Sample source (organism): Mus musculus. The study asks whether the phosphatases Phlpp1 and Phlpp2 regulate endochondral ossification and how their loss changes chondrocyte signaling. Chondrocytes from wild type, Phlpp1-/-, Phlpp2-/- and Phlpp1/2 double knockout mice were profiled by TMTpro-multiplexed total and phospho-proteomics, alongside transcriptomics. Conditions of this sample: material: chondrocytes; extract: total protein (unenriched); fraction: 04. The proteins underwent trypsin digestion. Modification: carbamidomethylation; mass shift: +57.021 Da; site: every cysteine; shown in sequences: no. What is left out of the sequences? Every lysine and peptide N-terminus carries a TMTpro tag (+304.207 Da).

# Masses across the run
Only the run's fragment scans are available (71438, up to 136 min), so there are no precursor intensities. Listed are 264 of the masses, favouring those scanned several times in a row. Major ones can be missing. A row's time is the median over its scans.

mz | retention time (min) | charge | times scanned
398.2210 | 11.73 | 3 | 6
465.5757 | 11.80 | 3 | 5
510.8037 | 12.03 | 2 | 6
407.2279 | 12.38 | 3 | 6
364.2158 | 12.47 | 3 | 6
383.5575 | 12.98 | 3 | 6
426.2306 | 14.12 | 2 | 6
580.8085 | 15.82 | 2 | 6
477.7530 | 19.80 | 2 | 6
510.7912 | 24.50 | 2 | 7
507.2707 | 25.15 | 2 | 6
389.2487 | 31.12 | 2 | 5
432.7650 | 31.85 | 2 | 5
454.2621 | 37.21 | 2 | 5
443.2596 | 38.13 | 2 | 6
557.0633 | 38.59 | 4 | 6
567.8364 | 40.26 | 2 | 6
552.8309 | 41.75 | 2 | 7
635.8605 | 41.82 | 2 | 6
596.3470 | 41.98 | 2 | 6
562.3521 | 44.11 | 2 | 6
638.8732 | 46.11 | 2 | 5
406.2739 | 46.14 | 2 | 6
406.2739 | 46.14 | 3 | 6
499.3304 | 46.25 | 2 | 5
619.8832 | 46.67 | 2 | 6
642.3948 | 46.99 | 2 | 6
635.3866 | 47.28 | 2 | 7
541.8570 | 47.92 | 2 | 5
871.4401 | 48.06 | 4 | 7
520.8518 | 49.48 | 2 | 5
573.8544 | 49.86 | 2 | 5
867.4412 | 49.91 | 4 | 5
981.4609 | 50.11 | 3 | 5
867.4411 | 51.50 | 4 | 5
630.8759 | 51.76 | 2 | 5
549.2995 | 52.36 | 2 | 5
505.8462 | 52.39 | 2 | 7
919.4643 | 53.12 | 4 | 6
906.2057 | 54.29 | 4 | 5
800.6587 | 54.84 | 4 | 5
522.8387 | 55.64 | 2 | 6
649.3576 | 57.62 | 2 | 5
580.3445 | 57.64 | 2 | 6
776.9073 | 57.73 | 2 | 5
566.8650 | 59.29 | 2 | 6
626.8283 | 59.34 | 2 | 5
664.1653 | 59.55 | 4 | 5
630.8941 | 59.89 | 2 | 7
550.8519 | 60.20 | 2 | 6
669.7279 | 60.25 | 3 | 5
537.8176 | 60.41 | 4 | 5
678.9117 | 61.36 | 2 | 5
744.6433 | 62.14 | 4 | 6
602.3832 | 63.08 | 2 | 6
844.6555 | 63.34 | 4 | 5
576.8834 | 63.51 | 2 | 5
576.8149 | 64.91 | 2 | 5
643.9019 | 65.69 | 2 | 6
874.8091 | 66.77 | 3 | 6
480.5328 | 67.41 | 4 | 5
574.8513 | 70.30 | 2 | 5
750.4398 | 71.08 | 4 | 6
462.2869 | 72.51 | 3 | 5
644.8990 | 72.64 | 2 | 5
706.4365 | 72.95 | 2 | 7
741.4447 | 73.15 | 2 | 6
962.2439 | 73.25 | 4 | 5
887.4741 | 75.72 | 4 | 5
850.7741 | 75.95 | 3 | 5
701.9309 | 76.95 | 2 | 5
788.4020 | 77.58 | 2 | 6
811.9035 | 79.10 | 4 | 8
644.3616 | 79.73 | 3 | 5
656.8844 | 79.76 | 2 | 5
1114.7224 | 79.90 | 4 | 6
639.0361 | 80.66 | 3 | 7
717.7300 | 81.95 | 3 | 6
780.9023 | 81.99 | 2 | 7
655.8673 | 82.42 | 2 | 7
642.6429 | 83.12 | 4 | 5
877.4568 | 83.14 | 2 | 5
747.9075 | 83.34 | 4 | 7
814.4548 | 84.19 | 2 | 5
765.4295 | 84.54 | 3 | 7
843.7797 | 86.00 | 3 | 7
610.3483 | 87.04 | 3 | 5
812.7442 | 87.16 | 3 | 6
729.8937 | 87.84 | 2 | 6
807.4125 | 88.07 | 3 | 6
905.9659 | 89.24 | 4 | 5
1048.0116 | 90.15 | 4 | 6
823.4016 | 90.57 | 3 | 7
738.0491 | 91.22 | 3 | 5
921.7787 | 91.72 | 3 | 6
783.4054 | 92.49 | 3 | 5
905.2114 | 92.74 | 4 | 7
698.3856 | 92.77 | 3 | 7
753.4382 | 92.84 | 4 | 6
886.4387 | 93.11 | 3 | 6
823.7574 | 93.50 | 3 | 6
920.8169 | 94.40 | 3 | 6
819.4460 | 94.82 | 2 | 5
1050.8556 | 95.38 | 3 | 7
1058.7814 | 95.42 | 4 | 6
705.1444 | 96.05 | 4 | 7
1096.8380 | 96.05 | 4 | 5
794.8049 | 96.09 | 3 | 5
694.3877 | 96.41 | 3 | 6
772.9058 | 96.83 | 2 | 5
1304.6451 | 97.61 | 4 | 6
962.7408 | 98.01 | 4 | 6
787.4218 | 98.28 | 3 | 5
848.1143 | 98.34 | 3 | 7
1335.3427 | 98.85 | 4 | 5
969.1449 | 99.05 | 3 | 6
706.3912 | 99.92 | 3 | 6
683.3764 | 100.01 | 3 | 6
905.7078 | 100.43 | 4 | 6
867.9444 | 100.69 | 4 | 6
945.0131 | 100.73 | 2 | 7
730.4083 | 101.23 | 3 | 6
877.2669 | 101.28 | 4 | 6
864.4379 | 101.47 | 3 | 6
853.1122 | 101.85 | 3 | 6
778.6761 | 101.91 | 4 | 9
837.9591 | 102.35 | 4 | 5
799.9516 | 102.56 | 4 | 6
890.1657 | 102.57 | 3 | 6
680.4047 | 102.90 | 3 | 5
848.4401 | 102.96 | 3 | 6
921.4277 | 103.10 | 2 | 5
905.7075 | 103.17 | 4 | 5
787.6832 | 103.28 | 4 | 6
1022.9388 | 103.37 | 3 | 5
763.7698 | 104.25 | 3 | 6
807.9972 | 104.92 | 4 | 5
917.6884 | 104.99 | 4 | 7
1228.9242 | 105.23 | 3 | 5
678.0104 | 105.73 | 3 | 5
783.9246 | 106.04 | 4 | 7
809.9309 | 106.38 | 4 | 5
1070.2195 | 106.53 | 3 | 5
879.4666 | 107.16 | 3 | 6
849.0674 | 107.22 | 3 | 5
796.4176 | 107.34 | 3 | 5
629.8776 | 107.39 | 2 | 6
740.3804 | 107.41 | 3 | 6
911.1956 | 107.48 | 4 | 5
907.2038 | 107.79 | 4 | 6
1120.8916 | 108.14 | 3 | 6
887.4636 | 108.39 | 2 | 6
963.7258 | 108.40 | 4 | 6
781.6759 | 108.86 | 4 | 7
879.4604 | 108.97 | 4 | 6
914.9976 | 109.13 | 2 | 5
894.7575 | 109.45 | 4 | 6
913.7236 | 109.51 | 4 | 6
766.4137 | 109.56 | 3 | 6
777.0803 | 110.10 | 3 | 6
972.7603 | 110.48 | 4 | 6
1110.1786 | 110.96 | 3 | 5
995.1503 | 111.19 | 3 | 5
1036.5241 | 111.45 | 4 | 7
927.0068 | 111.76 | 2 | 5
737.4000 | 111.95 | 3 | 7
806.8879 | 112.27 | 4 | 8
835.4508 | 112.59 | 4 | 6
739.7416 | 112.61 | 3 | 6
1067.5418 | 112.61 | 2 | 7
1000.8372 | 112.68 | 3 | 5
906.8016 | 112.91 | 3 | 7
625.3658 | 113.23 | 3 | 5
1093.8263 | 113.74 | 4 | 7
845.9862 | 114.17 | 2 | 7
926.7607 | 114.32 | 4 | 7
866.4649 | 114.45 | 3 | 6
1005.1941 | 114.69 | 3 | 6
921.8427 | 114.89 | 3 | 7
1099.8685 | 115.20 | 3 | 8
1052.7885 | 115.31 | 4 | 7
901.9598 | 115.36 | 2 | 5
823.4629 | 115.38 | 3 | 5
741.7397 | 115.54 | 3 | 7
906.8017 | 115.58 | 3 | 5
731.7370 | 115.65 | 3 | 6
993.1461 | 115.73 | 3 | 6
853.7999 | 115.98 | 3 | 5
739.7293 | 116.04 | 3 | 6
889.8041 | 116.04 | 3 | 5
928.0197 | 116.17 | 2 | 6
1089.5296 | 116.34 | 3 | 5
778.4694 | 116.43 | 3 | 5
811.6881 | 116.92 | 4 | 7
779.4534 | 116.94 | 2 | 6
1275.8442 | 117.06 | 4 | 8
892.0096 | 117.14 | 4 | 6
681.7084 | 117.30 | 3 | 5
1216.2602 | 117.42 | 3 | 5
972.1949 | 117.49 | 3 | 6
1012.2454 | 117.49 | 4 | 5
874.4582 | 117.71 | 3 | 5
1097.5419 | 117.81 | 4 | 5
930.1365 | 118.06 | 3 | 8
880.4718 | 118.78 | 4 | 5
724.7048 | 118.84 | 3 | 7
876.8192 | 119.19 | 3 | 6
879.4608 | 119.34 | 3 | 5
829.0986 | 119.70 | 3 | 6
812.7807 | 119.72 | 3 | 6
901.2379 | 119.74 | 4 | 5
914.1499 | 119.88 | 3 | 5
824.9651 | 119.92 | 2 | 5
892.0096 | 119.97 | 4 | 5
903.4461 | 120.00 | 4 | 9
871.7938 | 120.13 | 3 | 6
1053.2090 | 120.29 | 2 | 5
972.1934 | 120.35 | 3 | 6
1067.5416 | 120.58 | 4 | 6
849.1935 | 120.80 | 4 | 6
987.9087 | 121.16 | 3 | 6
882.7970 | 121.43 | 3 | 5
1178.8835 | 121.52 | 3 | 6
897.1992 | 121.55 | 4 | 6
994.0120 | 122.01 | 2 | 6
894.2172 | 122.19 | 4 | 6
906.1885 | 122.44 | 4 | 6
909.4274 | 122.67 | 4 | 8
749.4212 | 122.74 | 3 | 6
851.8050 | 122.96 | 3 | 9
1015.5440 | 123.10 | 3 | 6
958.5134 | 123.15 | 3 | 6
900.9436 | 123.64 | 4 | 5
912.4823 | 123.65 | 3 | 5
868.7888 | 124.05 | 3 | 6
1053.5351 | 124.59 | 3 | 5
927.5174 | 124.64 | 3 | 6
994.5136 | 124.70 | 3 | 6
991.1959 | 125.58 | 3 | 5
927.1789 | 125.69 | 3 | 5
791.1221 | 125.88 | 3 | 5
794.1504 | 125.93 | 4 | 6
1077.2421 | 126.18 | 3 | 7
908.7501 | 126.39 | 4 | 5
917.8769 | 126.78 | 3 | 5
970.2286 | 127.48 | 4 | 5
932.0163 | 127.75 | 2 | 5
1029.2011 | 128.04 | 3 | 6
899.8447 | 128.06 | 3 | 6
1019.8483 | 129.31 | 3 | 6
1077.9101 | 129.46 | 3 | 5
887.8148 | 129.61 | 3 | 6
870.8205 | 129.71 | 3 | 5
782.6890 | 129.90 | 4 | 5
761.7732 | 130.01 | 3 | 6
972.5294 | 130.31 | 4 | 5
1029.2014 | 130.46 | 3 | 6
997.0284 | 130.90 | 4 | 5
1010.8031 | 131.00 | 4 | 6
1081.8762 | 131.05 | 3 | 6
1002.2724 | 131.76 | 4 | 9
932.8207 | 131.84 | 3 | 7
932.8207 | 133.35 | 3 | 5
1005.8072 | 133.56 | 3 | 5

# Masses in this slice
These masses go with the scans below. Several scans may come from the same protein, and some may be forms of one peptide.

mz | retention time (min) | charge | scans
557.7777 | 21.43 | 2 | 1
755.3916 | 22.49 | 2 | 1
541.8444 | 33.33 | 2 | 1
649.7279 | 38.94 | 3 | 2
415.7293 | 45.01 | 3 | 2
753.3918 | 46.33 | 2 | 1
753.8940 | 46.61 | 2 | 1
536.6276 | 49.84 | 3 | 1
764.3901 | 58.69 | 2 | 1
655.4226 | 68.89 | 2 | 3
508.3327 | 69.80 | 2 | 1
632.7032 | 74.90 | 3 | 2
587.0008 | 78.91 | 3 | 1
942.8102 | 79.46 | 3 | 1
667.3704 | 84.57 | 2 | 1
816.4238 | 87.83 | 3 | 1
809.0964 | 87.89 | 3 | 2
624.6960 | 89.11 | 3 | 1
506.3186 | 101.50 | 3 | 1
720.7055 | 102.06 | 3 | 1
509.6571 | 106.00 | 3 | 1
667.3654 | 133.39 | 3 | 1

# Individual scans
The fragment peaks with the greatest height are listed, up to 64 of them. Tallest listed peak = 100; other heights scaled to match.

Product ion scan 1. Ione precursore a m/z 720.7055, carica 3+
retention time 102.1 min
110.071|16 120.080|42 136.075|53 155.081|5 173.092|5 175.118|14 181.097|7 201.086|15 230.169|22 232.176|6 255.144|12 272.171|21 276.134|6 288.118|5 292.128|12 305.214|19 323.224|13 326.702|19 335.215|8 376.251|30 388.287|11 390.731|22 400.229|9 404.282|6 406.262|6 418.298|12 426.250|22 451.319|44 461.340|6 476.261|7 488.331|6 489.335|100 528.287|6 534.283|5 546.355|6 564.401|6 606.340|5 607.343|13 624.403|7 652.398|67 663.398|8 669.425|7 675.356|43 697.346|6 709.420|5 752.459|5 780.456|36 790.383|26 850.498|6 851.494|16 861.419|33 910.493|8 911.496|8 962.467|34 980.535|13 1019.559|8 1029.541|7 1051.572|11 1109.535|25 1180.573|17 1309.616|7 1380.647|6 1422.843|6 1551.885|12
Best candidate: ALYQAEAFTADFQQPR - confident, 99%
Peak labels: b(2) (489.34); b(3) (652.40); imm Y (136.08); y(5) (675.36); imm F (120.08); b(4) (780.46); y(8) (962.47); y(7) (861.42); b(1) (376.25); y(6) (790.38); y(9) (1109.54); y(2) (272.17); intact tag (305.21); y(10) (1180.57); b(5) (851.49); internal AE (201.09); y(1) (175.12); b(6) (980.54); y(2)-NH3 (255.14); internal YQ (292.13); b(7) (1051.57); y(3) (400.23); a(3) (624.40); y(11) (1309.62); internal FQ (276.13); a(2) (461.34); y(4) (528.29); y(12) (1380.65); internal TA-H2O (155.08); internal TA (173.09); a(4) (752.46); internal TAD (288.12)

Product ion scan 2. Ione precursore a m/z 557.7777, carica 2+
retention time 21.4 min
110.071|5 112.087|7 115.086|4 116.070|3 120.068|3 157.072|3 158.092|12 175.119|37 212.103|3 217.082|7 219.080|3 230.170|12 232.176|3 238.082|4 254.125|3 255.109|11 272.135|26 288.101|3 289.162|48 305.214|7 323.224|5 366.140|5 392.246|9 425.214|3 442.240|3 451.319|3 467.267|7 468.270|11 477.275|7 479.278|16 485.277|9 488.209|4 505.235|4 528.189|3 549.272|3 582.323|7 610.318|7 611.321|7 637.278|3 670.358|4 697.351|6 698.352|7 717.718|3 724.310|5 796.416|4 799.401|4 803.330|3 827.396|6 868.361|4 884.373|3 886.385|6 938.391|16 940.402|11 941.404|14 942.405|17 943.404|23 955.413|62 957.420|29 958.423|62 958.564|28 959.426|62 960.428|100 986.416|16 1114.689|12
Best candidate: SSMSENR - confident, 98%
Peak labels: y(2) (289.16); y(1) (175.12); y(2)-NH3 (272.14); b(2) (479.28); y(1)-NH3 (158.09); b(1) (392.25); intact tag (305.21); a(3) (582.32); b(3) (610.32); imm R-NH3 (112.09); b(4) (697.35); y(4) (505.24); y(4)-NH3 (488.21)

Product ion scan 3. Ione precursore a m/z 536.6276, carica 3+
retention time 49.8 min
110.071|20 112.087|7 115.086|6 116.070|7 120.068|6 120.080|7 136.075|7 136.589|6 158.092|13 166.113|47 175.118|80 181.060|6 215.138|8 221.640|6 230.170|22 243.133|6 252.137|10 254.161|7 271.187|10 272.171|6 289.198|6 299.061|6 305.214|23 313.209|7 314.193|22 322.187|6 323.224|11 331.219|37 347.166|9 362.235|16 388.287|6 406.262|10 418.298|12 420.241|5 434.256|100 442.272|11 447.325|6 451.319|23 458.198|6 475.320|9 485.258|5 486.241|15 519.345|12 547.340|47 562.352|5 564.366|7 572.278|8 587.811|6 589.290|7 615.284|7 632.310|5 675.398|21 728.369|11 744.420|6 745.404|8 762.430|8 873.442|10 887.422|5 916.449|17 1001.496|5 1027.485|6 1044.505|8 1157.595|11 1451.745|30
Best candidate: EIQSTLEGDRR - confident, 99%
Peak labels: b(1) (434.26); y(1) (175.12); y(2) 2+ (166.11); b(2) (547.34); y(2) (331.22); intact tag (305.21); y(2)-NH3 (314.19); b(3) (675.40); y(8)-NH3 (916.45); y(4)-NH3 (486.24); y(1)-NH3 (158.09); a(2) (519.35); y(10)-NH3 (1157.60); y(6)-NH3 (728.37); a(1) (406.26); y(4) 2+ (252.14); b(4) (762.43); y(9)-NH3 (1044.51); internal TL (215.14); imm R-NH3 (112.09); y(2)-H2O (313.21); y(5)-NH3 (615.28); y(4)-H2O 2+ (243.13); y(10) 2+ (587.81); internal EGDR (458.20); b(4)-H2O (744.42); y(5) (632.31); y(4)-H2O (485.26)

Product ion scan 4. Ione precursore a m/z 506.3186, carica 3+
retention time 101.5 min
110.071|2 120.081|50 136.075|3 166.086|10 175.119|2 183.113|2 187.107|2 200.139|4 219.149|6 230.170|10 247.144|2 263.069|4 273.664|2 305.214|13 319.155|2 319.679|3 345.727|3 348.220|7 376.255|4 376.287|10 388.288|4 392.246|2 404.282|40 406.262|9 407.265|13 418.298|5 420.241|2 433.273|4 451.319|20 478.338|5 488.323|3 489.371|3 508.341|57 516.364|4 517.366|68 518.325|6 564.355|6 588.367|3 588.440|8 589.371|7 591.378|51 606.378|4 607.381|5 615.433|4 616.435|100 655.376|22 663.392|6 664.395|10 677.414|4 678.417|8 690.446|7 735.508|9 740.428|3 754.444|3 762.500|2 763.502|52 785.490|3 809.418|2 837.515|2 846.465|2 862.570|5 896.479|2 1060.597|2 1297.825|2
Best candidate: VLVFVM(ox)GK - confident, 99%
Peak labels: b(3) (616.44); b(2) (517.37); y(2) (508.34); b(4) (763.50); y(3)-CH4SO (591.38); imm F (120.08); b(1) (404.28); y(3) (655.38); y(1) (451.32); intact tag (305.21); a(1) (376.29); a(4) (735.51); a(3) (588.44); y(4)-CH4SO (690.45); internal VF-CO (219.15); b(5) (862.57); y(4) (754.44); a(2) (489.37); y(3)-NH3 2+ (319.68); internal VF (247.14); y(5)-CH4SO (837.52)

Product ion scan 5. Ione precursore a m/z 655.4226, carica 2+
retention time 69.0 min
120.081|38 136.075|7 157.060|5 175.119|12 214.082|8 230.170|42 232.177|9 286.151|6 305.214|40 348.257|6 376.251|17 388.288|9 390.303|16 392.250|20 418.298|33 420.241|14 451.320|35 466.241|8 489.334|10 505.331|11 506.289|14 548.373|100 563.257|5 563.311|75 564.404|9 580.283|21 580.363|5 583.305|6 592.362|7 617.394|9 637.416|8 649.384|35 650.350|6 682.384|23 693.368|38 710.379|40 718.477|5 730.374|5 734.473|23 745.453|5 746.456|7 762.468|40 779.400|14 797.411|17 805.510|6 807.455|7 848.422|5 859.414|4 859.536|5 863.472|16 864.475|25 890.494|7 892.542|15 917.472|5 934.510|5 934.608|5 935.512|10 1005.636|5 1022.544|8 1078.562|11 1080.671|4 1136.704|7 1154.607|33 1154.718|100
Best candidate: not identified

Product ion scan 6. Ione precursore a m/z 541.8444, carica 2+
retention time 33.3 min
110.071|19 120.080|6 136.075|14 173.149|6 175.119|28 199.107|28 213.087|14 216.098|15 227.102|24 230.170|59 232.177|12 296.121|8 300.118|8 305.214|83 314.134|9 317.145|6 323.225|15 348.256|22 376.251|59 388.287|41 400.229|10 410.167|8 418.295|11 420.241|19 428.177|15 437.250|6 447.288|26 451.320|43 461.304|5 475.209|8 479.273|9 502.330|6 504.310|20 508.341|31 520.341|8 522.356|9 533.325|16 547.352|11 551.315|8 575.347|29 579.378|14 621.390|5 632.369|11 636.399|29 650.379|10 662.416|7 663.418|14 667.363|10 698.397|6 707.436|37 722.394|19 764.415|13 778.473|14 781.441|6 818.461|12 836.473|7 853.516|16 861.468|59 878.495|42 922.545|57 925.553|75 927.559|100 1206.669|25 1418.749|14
Best candidate: unknown

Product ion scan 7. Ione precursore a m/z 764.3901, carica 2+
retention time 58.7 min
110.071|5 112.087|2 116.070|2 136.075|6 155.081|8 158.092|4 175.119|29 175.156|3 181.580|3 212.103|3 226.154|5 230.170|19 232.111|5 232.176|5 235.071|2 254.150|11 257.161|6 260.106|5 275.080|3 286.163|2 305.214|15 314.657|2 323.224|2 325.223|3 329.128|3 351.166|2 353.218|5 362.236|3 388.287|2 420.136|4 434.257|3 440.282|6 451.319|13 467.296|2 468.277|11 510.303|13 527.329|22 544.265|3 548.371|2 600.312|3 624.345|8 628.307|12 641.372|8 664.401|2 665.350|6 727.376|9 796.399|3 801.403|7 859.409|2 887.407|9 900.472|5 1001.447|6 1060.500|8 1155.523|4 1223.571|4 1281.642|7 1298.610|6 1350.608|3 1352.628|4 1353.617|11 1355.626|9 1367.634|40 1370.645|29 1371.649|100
Best candidate: YCVCNPGVVR - confident, 99%
Peak labels: y(1) (175.12); y(5) (527.33); intact tag (305.21); y(5)-NH3 (510.30); b(2) (628.31); b(1) (468.28); internal PGV (254.15); b(4) (887.41); b(3) (727.38); y(9) (1060.50); y(6)-NH3 (624.35); y(6) (641.37); y(7) (801.40); b(5) (1001.45); y(2)-NH3 (257.16); a(1) (440.28); imm Y (136.08); y(8) (900.47); internal PGVV (353.22); y(1)-NH3 (158.09); internal CVC (420.14); b(7) (1155.52); a(2) (600.31); a(4) (859.41); imm R-NH3 (112.09)

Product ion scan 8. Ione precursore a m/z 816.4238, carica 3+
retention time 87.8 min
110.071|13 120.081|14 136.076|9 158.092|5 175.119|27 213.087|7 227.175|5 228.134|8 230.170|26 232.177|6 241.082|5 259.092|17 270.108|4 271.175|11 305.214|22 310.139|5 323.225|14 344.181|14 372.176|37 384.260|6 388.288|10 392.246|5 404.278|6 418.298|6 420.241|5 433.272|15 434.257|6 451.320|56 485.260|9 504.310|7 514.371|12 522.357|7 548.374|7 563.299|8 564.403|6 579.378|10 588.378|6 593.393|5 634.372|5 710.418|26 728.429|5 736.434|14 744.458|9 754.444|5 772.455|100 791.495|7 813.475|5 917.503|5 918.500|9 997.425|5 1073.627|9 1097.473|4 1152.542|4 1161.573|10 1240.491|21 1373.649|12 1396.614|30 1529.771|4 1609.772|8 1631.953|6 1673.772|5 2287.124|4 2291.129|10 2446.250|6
Best candidate: QAVGEEPDEDLFPTAAK plus a sodium ion in place of a proton (+21.982 Da), site not determined - probable, 90%
Peak labels: y(1) (451.32); b(10) (1396.61); intact tag (305.21); b(1) (433.27); imm F (120.08); internal AVG (228.13); y(5) (791.50); y(2) (522.36); b(2) (504.31); y(3) (593.39); b(8) (1152.54); y(11) (1529.77)

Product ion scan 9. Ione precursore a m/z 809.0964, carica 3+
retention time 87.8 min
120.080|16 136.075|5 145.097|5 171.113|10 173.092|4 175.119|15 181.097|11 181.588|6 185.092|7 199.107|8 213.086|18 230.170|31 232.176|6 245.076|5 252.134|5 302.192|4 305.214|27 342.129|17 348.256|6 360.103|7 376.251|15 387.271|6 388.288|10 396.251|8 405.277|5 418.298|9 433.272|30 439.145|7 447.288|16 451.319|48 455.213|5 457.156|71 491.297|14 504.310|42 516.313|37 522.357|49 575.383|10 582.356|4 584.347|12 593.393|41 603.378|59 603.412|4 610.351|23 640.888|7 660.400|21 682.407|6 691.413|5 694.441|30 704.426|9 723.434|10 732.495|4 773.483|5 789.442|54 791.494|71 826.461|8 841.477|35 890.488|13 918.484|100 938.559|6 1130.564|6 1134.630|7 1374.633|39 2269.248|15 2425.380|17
Against scan 8, the neutral mass is about 21.98 Da lighter. Shared peaks include that scan's b(1), b(2), y(1), y(2), y(3) and y(5). Moved by the same mass: that scan's b(8) to 1130.56, b(10) to 1374.63.
Best candidate: QAVGEEPDEDLFPTAAK - confident, 99%
Peak labels: b(6) (918.48); internal PDED (457.16); y(5) (791.49); b(3) (603.38); b(5) (789.44); y(2) (522.36); y(1) (451.32); b(2) (504.31); y(3) (593.39); b(10) (1374.63); b(1) (433.27); y(4) (694.44); intact tag (305.21); b(4) (660.40); internal PD (213.09); internal EPD (342.13); imm F (120.08); a(6) (890.49); internal PT-H2O (181.10); internal AV (171.11); a(3) (575.38); internal PT (199.11); y(5) 2+ (396.25); internal DED (360.10); internal PD-CO (185.09); y(6) (938.56); b(8) (1130.56); a(1) (405.28); internal DE (245.08); y(5)-H2O (773.48); internal TA-CO (145.10); internal TA (173.09)
Probable second peptide in the scan: AAYLQENGKPLDEVLR, charge 3, m/z 808.80; its peaks: y(1) (175.12); y(3) (387.27); b(2) (447.29); y(4) (516.31); b(3) (610.35); b(4) (723.43); y(7) (841.48)

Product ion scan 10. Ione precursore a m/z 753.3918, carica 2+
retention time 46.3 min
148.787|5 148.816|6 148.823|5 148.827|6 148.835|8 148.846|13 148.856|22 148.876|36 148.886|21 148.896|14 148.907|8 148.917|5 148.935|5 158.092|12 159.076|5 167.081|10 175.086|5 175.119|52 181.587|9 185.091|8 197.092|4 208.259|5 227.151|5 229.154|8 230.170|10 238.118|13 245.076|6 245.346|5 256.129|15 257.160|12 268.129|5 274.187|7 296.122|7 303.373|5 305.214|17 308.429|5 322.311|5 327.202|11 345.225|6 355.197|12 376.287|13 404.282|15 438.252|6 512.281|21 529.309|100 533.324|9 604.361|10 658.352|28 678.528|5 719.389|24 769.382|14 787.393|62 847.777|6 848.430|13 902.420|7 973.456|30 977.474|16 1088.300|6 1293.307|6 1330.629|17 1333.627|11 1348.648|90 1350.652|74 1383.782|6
Best candidate: VEADEEPSAVR - confident, 99%
Peak labels: y(5) (529.31); y(7) (787.39); y(1) (175.12); y(9) (973.46); y(6) (658.35); b(4) (719.39); y(5)-NH3 (512.28); intact tag (305.21); b(6) (977.47); b(1) (404.28); internal PSA (256.13); y(7)-H2O (769.38); a(1) (376.29); b(5) (848.43); internal PSA-H2O (238.12); internal PSAV (355.20); y(2)-NH3 (257.16); y(1)-NH3 (158.09); internal PS-H2O (167.08); b(3) (604.36); b(2) (533.32); internal PS (185.09); y(2) (274.19); y(8) (902.42); internal DE (245.08); y(3) (345.23); internal SA (159.08)

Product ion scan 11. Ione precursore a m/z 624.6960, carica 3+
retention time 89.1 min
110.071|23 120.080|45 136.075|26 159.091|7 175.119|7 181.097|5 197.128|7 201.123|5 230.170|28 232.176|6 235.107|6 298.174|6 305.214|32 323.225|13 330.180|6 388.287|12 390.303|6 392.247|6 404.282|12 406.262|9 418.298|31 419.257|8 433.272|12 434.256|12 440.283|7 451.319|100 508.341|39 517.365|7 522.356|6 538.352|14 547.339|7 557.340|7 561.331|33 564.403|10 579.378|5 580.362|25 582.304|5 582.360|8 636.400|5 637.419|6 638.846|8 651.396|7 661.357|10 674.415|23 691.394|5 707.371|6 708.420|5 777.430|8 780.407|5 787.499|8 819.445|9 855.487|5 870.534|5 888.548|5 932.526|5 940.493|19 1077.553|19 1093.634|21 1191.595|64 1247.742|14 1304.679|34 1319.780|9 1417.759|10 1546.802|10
Best candidate: QQILTEFQEK - confident, 99%
Peak labels: y(1) (451.32); imm F (120.08); b(2) (561.33); intact tag (305.21); y(2) (580.36); b(3) (674.42); b(1) (433.27); b(4) (787.50); y(4) (855.49); y(3)-NH3 (691.39); y(3) (708.42); b(5)-H2O (870.53); b(5) (888.55)

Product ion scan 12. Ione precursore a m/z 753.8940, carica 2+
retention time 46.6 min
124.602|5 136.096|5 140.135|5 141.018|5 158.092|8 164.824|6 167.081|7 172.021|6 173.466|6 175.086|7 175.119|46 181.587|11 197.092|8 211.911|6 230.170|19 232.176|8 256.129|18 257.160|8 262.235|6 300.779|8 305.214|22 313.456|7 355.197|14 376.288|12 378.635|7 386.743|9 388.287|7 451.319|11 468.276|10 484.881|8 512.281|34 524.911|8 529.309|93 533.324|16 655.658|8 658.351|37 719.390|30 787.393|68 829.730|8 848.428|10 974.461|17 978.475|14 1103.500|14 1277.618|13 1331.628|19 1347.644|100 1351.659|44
Best candidate: VEADEEPSAVR via the M+1 peak - confident, 99%
Peak labels: y(5) (529.31); y(7) (787.39); y(1) (175.12); y(6) (658.35); y(5)-NH3 (512.28); b(4) (719.39); intact tag (305.21); internal PSA (256.13); b(2) (533.32); internal PSAV (355.20); a(1) (376.29); b(5) (848.43); y(1)-NH3 (158.09); y(2)-NH3 (257.16)

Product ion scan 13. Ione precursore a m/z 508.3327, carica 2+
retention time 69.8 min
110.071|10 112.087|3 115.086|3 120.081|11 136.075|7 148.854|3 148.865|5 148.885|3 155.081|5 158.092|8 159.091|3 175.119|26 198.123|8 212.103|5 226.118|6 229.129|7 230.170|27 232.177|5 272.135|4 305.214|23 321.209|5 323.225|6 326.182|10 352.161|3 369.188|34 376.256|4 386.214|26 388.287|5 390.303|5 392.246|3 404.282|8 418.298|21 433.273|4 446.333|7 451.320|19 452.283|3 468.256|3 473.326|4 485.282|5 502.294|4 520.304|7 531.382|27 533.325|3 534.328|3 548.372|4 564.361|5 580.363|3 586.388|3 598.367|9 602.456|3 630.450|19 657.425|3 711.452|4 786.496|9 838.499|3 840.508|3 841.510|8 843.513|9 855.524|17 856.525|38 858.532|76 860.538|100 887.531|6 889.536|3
Best candidate: LLVPGGR - unlikely, 30%
Peak labels: y(4)-NH3 (369.19); b(2) (531.38); y(4) (386.21); y(1) (175.12); intact tag (305.21); b(1) (418.30); b(3) (630.45); y(6) (598.37); y(1)-NH3 (158.09); a(1) (390.30); y(5) (485.28); internal PGG (212.10); y(3)-NH3 (272.14); y(5)-NH3 (468.26); imm R-NH3 (112.09); a(3) (602.46)

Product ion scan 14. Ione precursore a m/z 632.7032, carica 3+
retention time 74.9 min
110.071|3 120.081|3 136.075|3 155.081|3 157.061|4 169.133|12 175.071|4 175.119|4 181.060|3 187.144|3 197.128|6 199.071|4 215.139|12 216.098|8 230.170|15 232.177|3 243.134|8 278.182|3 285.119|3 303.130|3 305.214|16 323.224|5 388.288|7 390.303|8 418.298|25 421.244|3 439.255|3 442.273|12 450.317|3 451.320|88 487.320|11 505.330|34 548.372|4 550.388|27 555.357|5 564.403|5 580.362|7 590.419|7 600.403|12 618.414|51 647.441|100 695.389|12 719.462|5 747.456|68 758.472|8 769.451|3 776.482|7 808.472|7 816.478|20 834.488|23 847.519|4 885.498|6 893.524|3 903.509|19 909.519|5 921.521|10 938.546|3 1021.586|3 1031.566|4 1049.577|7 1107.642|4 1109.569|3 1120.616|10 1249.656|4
Best candidate: ISLESSQAEPVK - confident, 99%
Peak labels: y(3) (647.44); y(1) (451.32); b(4) (747.46); b(3) (618.41); b(2) (505.33); y(2) (550.39); b(1) (418.30); b(5) (834.49); b(5)-H2O (816.48); b(6)-H2O (903.51); intact tag (305.21); internal LE-CO (215.14); internal PV-CO (169.13); b(3)-H2O (600.40); b(2)-H2O (487.32); b(8) (1120.62); b(6) (921.52); y(4)-H2O (758.47); a(1) (390.30); internal LE (243.13); internal SQ (216.10); b(7) (1049.58); a(3) (590.42); y(4) (776.48); internal PV (197.13); a(4) (719.46); y(5) (847.52); internal SS-H2O (157.06); internal SS (175.07); b(7)-H2O (1031.57); b(9) (1249.66); a(6) (893.52); internal SSQ (303.13); internal SSQ-H2O (285.12); a(7) (1021.59)

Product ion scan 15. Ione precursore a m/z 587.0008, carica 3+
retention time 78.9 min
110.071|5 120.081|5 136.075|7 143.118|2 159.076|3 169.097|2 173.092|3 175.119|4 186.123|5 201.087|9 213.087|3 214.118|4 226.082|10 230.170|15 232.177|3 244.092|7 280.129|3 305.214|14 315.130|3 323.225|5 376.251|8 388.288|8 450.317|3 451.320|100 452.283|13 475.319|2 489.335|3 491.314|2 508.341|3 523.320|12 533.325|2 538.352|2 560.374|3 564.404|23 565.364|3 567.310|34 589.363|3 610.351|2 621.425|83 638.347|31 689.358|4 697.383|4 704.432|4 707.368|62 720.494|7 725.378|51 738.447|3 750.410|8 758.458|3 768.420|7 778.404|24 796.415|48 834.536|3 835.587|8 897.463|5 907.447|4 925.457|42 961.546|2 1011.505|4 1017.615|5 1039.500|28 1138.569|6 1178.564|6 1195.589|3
Best candidate: FDASAENVGIK - confident, 99%
Peak labels: y(1) (451.32); y(3) (621.43); b(4)-H2O (707.37); b(4) (725.38); b(5) (796.42); b(6) (925.46); b(2) (567.31); b(3) (638.35); b(7) (1039.50); b(5)-H2O (778.40); y(2) (564.40); intact tag (305.21); b(1) (452.28); internal EN-H2O (226.08); internal AE (201.09); internal EN (244.09); a(5) (768.42); y(4) (720.49); b(9)-NH3 (1178.56); b(8) (1138.57); a(6) (897.46); imm F (120.08); internal NV-CO (186.12); internal NV (214.12); b(6)-H2O (907.45); a(4) (697.38); a(7) (1011.51); internal AEN (315.13); y(5) (834.54); b(9) (1195.59); internal AS (159.08); internal AE-CO (173.09); a(3) (610.35)

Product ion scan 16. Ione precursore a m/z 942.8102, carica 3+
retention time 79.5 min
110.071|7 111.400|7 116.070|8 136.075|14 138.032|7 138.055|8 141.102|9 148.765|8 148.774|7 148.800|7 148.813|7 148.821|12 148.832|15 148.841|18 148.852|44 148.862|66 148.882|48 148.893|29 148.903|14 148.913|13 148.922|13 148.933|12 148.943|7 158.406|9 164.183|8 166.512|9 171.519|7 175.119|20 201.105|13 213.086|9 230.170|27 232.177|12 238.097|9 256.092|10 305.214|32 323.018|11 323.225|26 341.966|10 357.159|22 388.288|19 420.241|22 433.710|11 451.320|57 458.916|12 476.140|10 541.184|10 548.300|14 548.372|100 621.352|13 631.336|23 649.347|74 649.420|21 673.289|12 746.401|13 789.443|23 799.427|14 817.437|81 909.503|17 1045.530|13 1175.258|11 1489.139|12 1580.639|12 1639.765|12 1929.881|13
Best candidate: DAGTPAPMQEGN(deam)GTTAIMETPK - probable, 85%
Peak labels: y(2) (548.37); b(6) (817.44); b(4) (649.35); y(1) (451.32); intact tag (305.21); b(4)-H2O (631.34); a(6) (789.44); internal PMQ (357.16); b(1) (420.24); y(3) (649.42); y(5) (909.50); b(3) (548.30); b(6)-H2O (799.43); b(8) (1045.53); a(4) (621.35); b(5) (746.40)

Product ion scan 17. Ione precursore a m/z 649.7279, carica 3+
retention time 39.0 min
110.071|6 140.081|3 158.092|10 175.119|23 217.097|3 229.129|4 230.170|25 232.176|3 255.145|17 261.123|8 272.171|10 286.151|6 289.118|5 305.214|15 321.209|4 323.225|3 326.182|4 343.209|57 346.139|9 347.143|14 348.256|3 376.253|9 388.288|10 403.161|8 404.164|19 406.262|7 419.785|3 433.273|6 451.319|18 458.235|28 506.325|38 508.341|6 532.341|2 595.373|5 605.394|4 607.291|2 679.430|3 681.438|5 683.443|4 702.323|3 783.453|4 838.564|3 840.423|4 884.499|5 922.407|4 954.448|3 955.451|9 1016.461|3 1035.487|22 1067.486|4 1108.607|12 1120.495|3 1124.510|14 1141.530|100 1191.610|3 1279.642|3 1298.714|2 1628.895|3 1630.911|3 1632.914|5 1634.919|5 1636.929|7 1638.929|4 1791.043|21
Best candidate: TKPQTSTSGK - probable, 90%
Peak labels: y(1) (451.32); intact tag (305.21); b(1) (406.26); y(2) (508.34); y(3) (595.37); y(6) (884.50); y(5) (783.45); b(2) 2+ (419.79); b(2) (838.56); b(4) 2+ (532.34)

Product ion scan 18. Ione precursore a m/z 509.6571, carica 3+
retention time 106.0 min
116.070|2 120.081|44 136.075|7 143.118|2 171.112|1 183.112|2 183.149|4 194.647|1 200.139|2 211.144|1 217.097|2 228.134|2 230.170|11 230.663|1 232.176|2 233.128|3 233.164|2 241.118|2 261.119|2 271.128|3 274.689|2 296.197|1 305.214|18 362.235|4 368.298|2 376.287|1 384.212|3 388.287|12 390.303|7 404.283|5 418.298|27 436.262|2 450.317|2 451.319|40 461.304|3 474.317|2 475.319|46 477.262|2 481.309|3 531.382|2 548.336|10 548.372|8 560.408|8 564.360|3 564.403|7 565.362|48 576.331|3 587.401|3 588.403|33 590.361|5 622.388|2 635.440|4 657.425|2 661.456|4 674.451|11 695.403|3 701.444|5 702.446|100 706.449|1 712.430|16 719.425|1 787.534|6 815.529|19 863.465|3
Best candidate: IGLNLFNK - confident, 99%
Peak labels: b(4) (702.45); y(2) (565.36); b(2) (475.32); imm F (120.08); y(1) (451.32); b(3) (588.40); b(1) (418.30); b(5) (815.53); intact tag (305.21); y(3) (712.43); a(4) (674.45); y(2)-NH3 (548.34); a(3) (560.41); a(1) (390.30); a(5) (787.53); y(3)-NH3 (695.40); internal LN-CO (200.14); internal LN (228.13); internal GL-CO (143.12); internal GL (171.11)

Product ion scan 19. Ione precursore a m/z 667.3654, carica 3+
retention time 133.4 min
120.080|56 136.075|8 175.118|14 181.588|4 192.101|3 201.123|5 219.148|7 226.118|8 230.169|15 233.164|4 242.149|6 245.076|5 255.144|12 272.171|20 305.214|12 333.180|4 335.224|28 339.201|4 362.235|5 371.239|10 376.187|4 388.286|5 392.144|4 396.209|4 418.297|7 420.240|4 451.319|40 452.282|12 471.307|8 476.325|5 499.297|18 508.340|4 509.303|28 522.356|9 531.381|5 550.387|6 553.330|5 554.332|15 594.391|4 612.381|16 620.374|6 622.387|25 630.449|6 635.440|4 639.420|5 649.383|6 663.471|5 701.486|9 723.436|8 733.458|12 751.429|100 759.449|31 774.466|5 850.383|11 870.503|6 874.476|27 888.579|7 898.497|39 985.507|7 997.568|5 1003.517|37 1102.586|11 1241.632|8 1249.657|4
Best candidate: GFLEFVEDFIQVPR - confident, 99%
Peak labels: b(4) (751.43); imm F (120.08); b(5) (898.50); y(8) (1003.52); y(6) (759.45); b(2) (509.30); y(7) (874.48); b(3) (622.39); y(2) (272.17); y(4) (499.30); y(5) (612.38); y(1) (175.12); intact tag (305.21); y(2)-NH3 (255.14); y(9) (1102.59); y(3) (371.24); b(8) (1241.63); a(4) (723.44); y(8)-H2O (985.51); a(5) (870.50); internal IQ (242.15); b(1) (362.24); b(6) (997.57); internal ED (245.08); a(3) (594.39); internal EFV (376.19); y(10) (1249.66); internal EDF (392.14)

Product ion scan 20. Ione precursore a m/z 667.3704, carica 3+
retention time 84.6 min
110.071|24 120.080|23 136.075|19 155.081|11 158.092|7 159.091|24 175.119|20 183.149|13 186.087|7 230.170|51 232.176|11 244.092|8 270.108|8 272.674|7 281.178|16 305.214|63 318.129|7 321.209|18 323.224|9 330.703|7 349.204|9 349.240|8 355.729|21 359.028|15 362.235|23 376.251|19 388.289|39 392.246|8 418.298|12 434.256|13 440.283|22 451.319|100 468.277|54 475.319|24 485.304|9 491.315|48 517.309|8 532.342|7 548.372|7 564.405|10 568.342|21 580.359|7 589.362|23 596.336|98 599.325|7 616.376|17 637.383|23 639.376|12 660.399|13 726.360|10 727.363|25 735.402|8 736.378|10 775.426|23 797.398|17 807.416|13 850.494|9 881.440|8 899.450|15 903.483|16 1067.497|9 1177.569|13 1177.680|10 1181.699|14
Best candidate: GLNADQLSM(ox)LGEK - confident, 99%
Peak labels: y(1) (451.32); intact tag (305.21); b(2) (475.32); b(3) (589.36); b(1) (362.24); y(3) (637.38); b(5) (775.43); b(6) (903.48); b(4) (660.40); y(2) (580.36)

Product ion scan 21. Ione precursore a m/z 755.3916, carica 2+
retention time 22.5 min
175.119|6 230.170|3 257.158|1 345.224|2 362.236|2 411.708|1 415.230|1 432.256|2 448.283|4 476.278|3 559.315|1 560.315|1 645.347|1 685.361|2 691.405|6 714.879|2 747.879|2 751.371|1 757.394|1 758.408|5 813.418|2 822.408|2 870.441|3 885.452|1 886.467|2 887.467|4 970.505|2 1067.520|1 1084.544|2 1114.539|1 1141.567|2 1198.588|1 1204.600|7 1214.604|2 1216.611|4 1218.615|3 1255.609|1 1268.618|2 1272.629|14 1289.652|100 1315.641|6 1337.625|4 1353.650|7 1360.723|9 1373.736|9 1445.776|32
Best candidate: GNM(ox)QAQQSAVR - probable, 90%
Peak labels: y(1) (175.12); b(5)-CH4SO (758.41); a(2) (448.28); y(8) (887.47); y(8)-NH3 (870.44); b(2) (476.28); y(9)-CH4SO (970.51); y(10)-CH4SO (1084.54); b(6)-CH4SO (886.47); y(3) (345.22); b(1) (362.24); b(5) (822.41); y(4) (432.26); y(2)-NH3 (257.16); y(5) (560.32); b(4) (751.37); y(4)-NH3 (415.23); b(3)-CH4SO (559.32)

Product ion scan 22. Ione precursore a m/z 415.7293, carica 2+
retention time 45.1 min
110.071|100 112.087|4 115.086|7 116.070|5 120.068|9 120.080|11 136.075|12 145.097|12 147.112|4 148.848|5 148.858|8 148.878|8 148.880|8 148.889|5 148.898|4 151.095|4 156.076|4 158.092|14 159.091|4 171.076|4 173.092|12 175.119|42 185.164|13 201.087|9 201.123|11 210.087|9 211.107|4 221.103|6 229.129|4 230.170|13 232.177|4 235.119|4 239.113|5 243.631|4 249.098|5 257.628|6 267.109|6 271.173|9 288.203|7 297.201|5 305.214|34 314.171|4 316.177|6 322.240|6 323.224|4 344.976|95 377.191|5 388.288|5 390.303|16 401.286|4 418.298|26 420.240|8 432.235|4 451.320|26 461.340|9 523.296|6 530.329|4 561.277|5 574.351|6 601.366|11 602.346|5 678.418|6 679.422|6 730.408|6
Best candidate: unassigned

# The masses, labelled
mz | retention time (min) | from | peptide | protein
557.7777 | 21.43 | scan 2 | SSMSENR | Iqsec1
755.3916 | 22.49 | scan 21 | GNM(ox)QAQQSAVR | Ppan
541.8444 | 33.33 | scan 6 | no label | -
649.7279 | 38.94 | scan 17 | TKPQTSTSGK | Mki67
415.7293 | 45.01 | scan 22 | no label | -
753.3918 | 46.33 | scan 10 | VEADEEPSAVR | Mki67
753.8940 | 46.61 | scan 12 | VEADEEPSAVR via the M+1 peak | Mki67
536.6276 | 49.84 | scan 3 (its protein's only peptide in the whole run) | EIQSTLEGDRR | Llgl2 (rests on one peptide)
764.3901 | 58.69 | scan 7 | YCVCNPGVVR | Iqsec1
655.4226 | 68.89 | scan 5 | no label | -
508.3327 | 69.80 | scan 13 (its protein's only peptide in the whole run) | LLVPGGR (only a guess) | Eef1akmt4, if the peptide is right (rests on one peptide)
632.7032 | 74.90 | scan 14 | ISLESSQAEPVK | Mki67
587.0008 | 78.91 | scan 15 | FDASAENVGIK | Mki67
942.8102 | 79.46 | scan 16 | DAGTPAPMQEGN(deam)GTTAIMETPK | Mki67
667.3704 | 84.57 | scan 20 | GLNADQLSM(ox)LGEK | Stat1
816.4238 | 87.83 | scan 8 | QAVGEEPDEDLFPTAAK with a sodium ion in place of a proton (+21.982 Da) (unlocalised) | Ppan
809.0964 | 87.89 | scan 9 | QAVGEEPDEDLFPTAAK | Ppan
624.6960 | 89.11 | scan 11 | QQILTEFQEK | Serpina3n
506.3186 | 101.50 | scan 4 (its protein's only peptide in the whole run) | VLVFVM(ox)GK | Pfn2 (rests on one peptide)
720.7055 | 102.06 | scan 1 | ALYQAEAFTADFQQPR | Serpina3n
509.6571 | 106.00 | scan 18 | IGLNLFNK | Iqsec1 (or a close relative)
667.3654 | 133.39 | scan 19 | GFLEFVEDFIQVPR | Fxr1

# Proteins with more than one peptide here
- Scans 1 and 11: 2 peptides of Serine (or cysteine) peptidase inhibitor, clade A, member 3N (Serpina3n, G3X8T9). These scans cover residues 145-154 and 157-172 of its 418 residues.
- Scans 2, 7 and 18: 3 peptides of IQ motif and SEC7 domain-containing protein 1 (Iqsec1, Q8R0S2). These scans cover residues 158-164, 528-535 and 633-642 of its 961 residues. 1 of the peptides could also come from a close relative.
- Scans 8, 9 and 21: 2 peptides of Suppressor of SWI4 1 homolog (Ppan, Q91YU8). These scans cover residues 261-271 and 391-407 of its 470 residues.
- Scans 10, 12, 14, 15, 16 and 17: 5 peptides of Proliferation marker protein Ki-67 (Mki67, E9PVX6). These scans cover residues 1012-1021, 1231-1242, 1276-1297, 2791-2801 and 3041-3051 of its 3177 residues.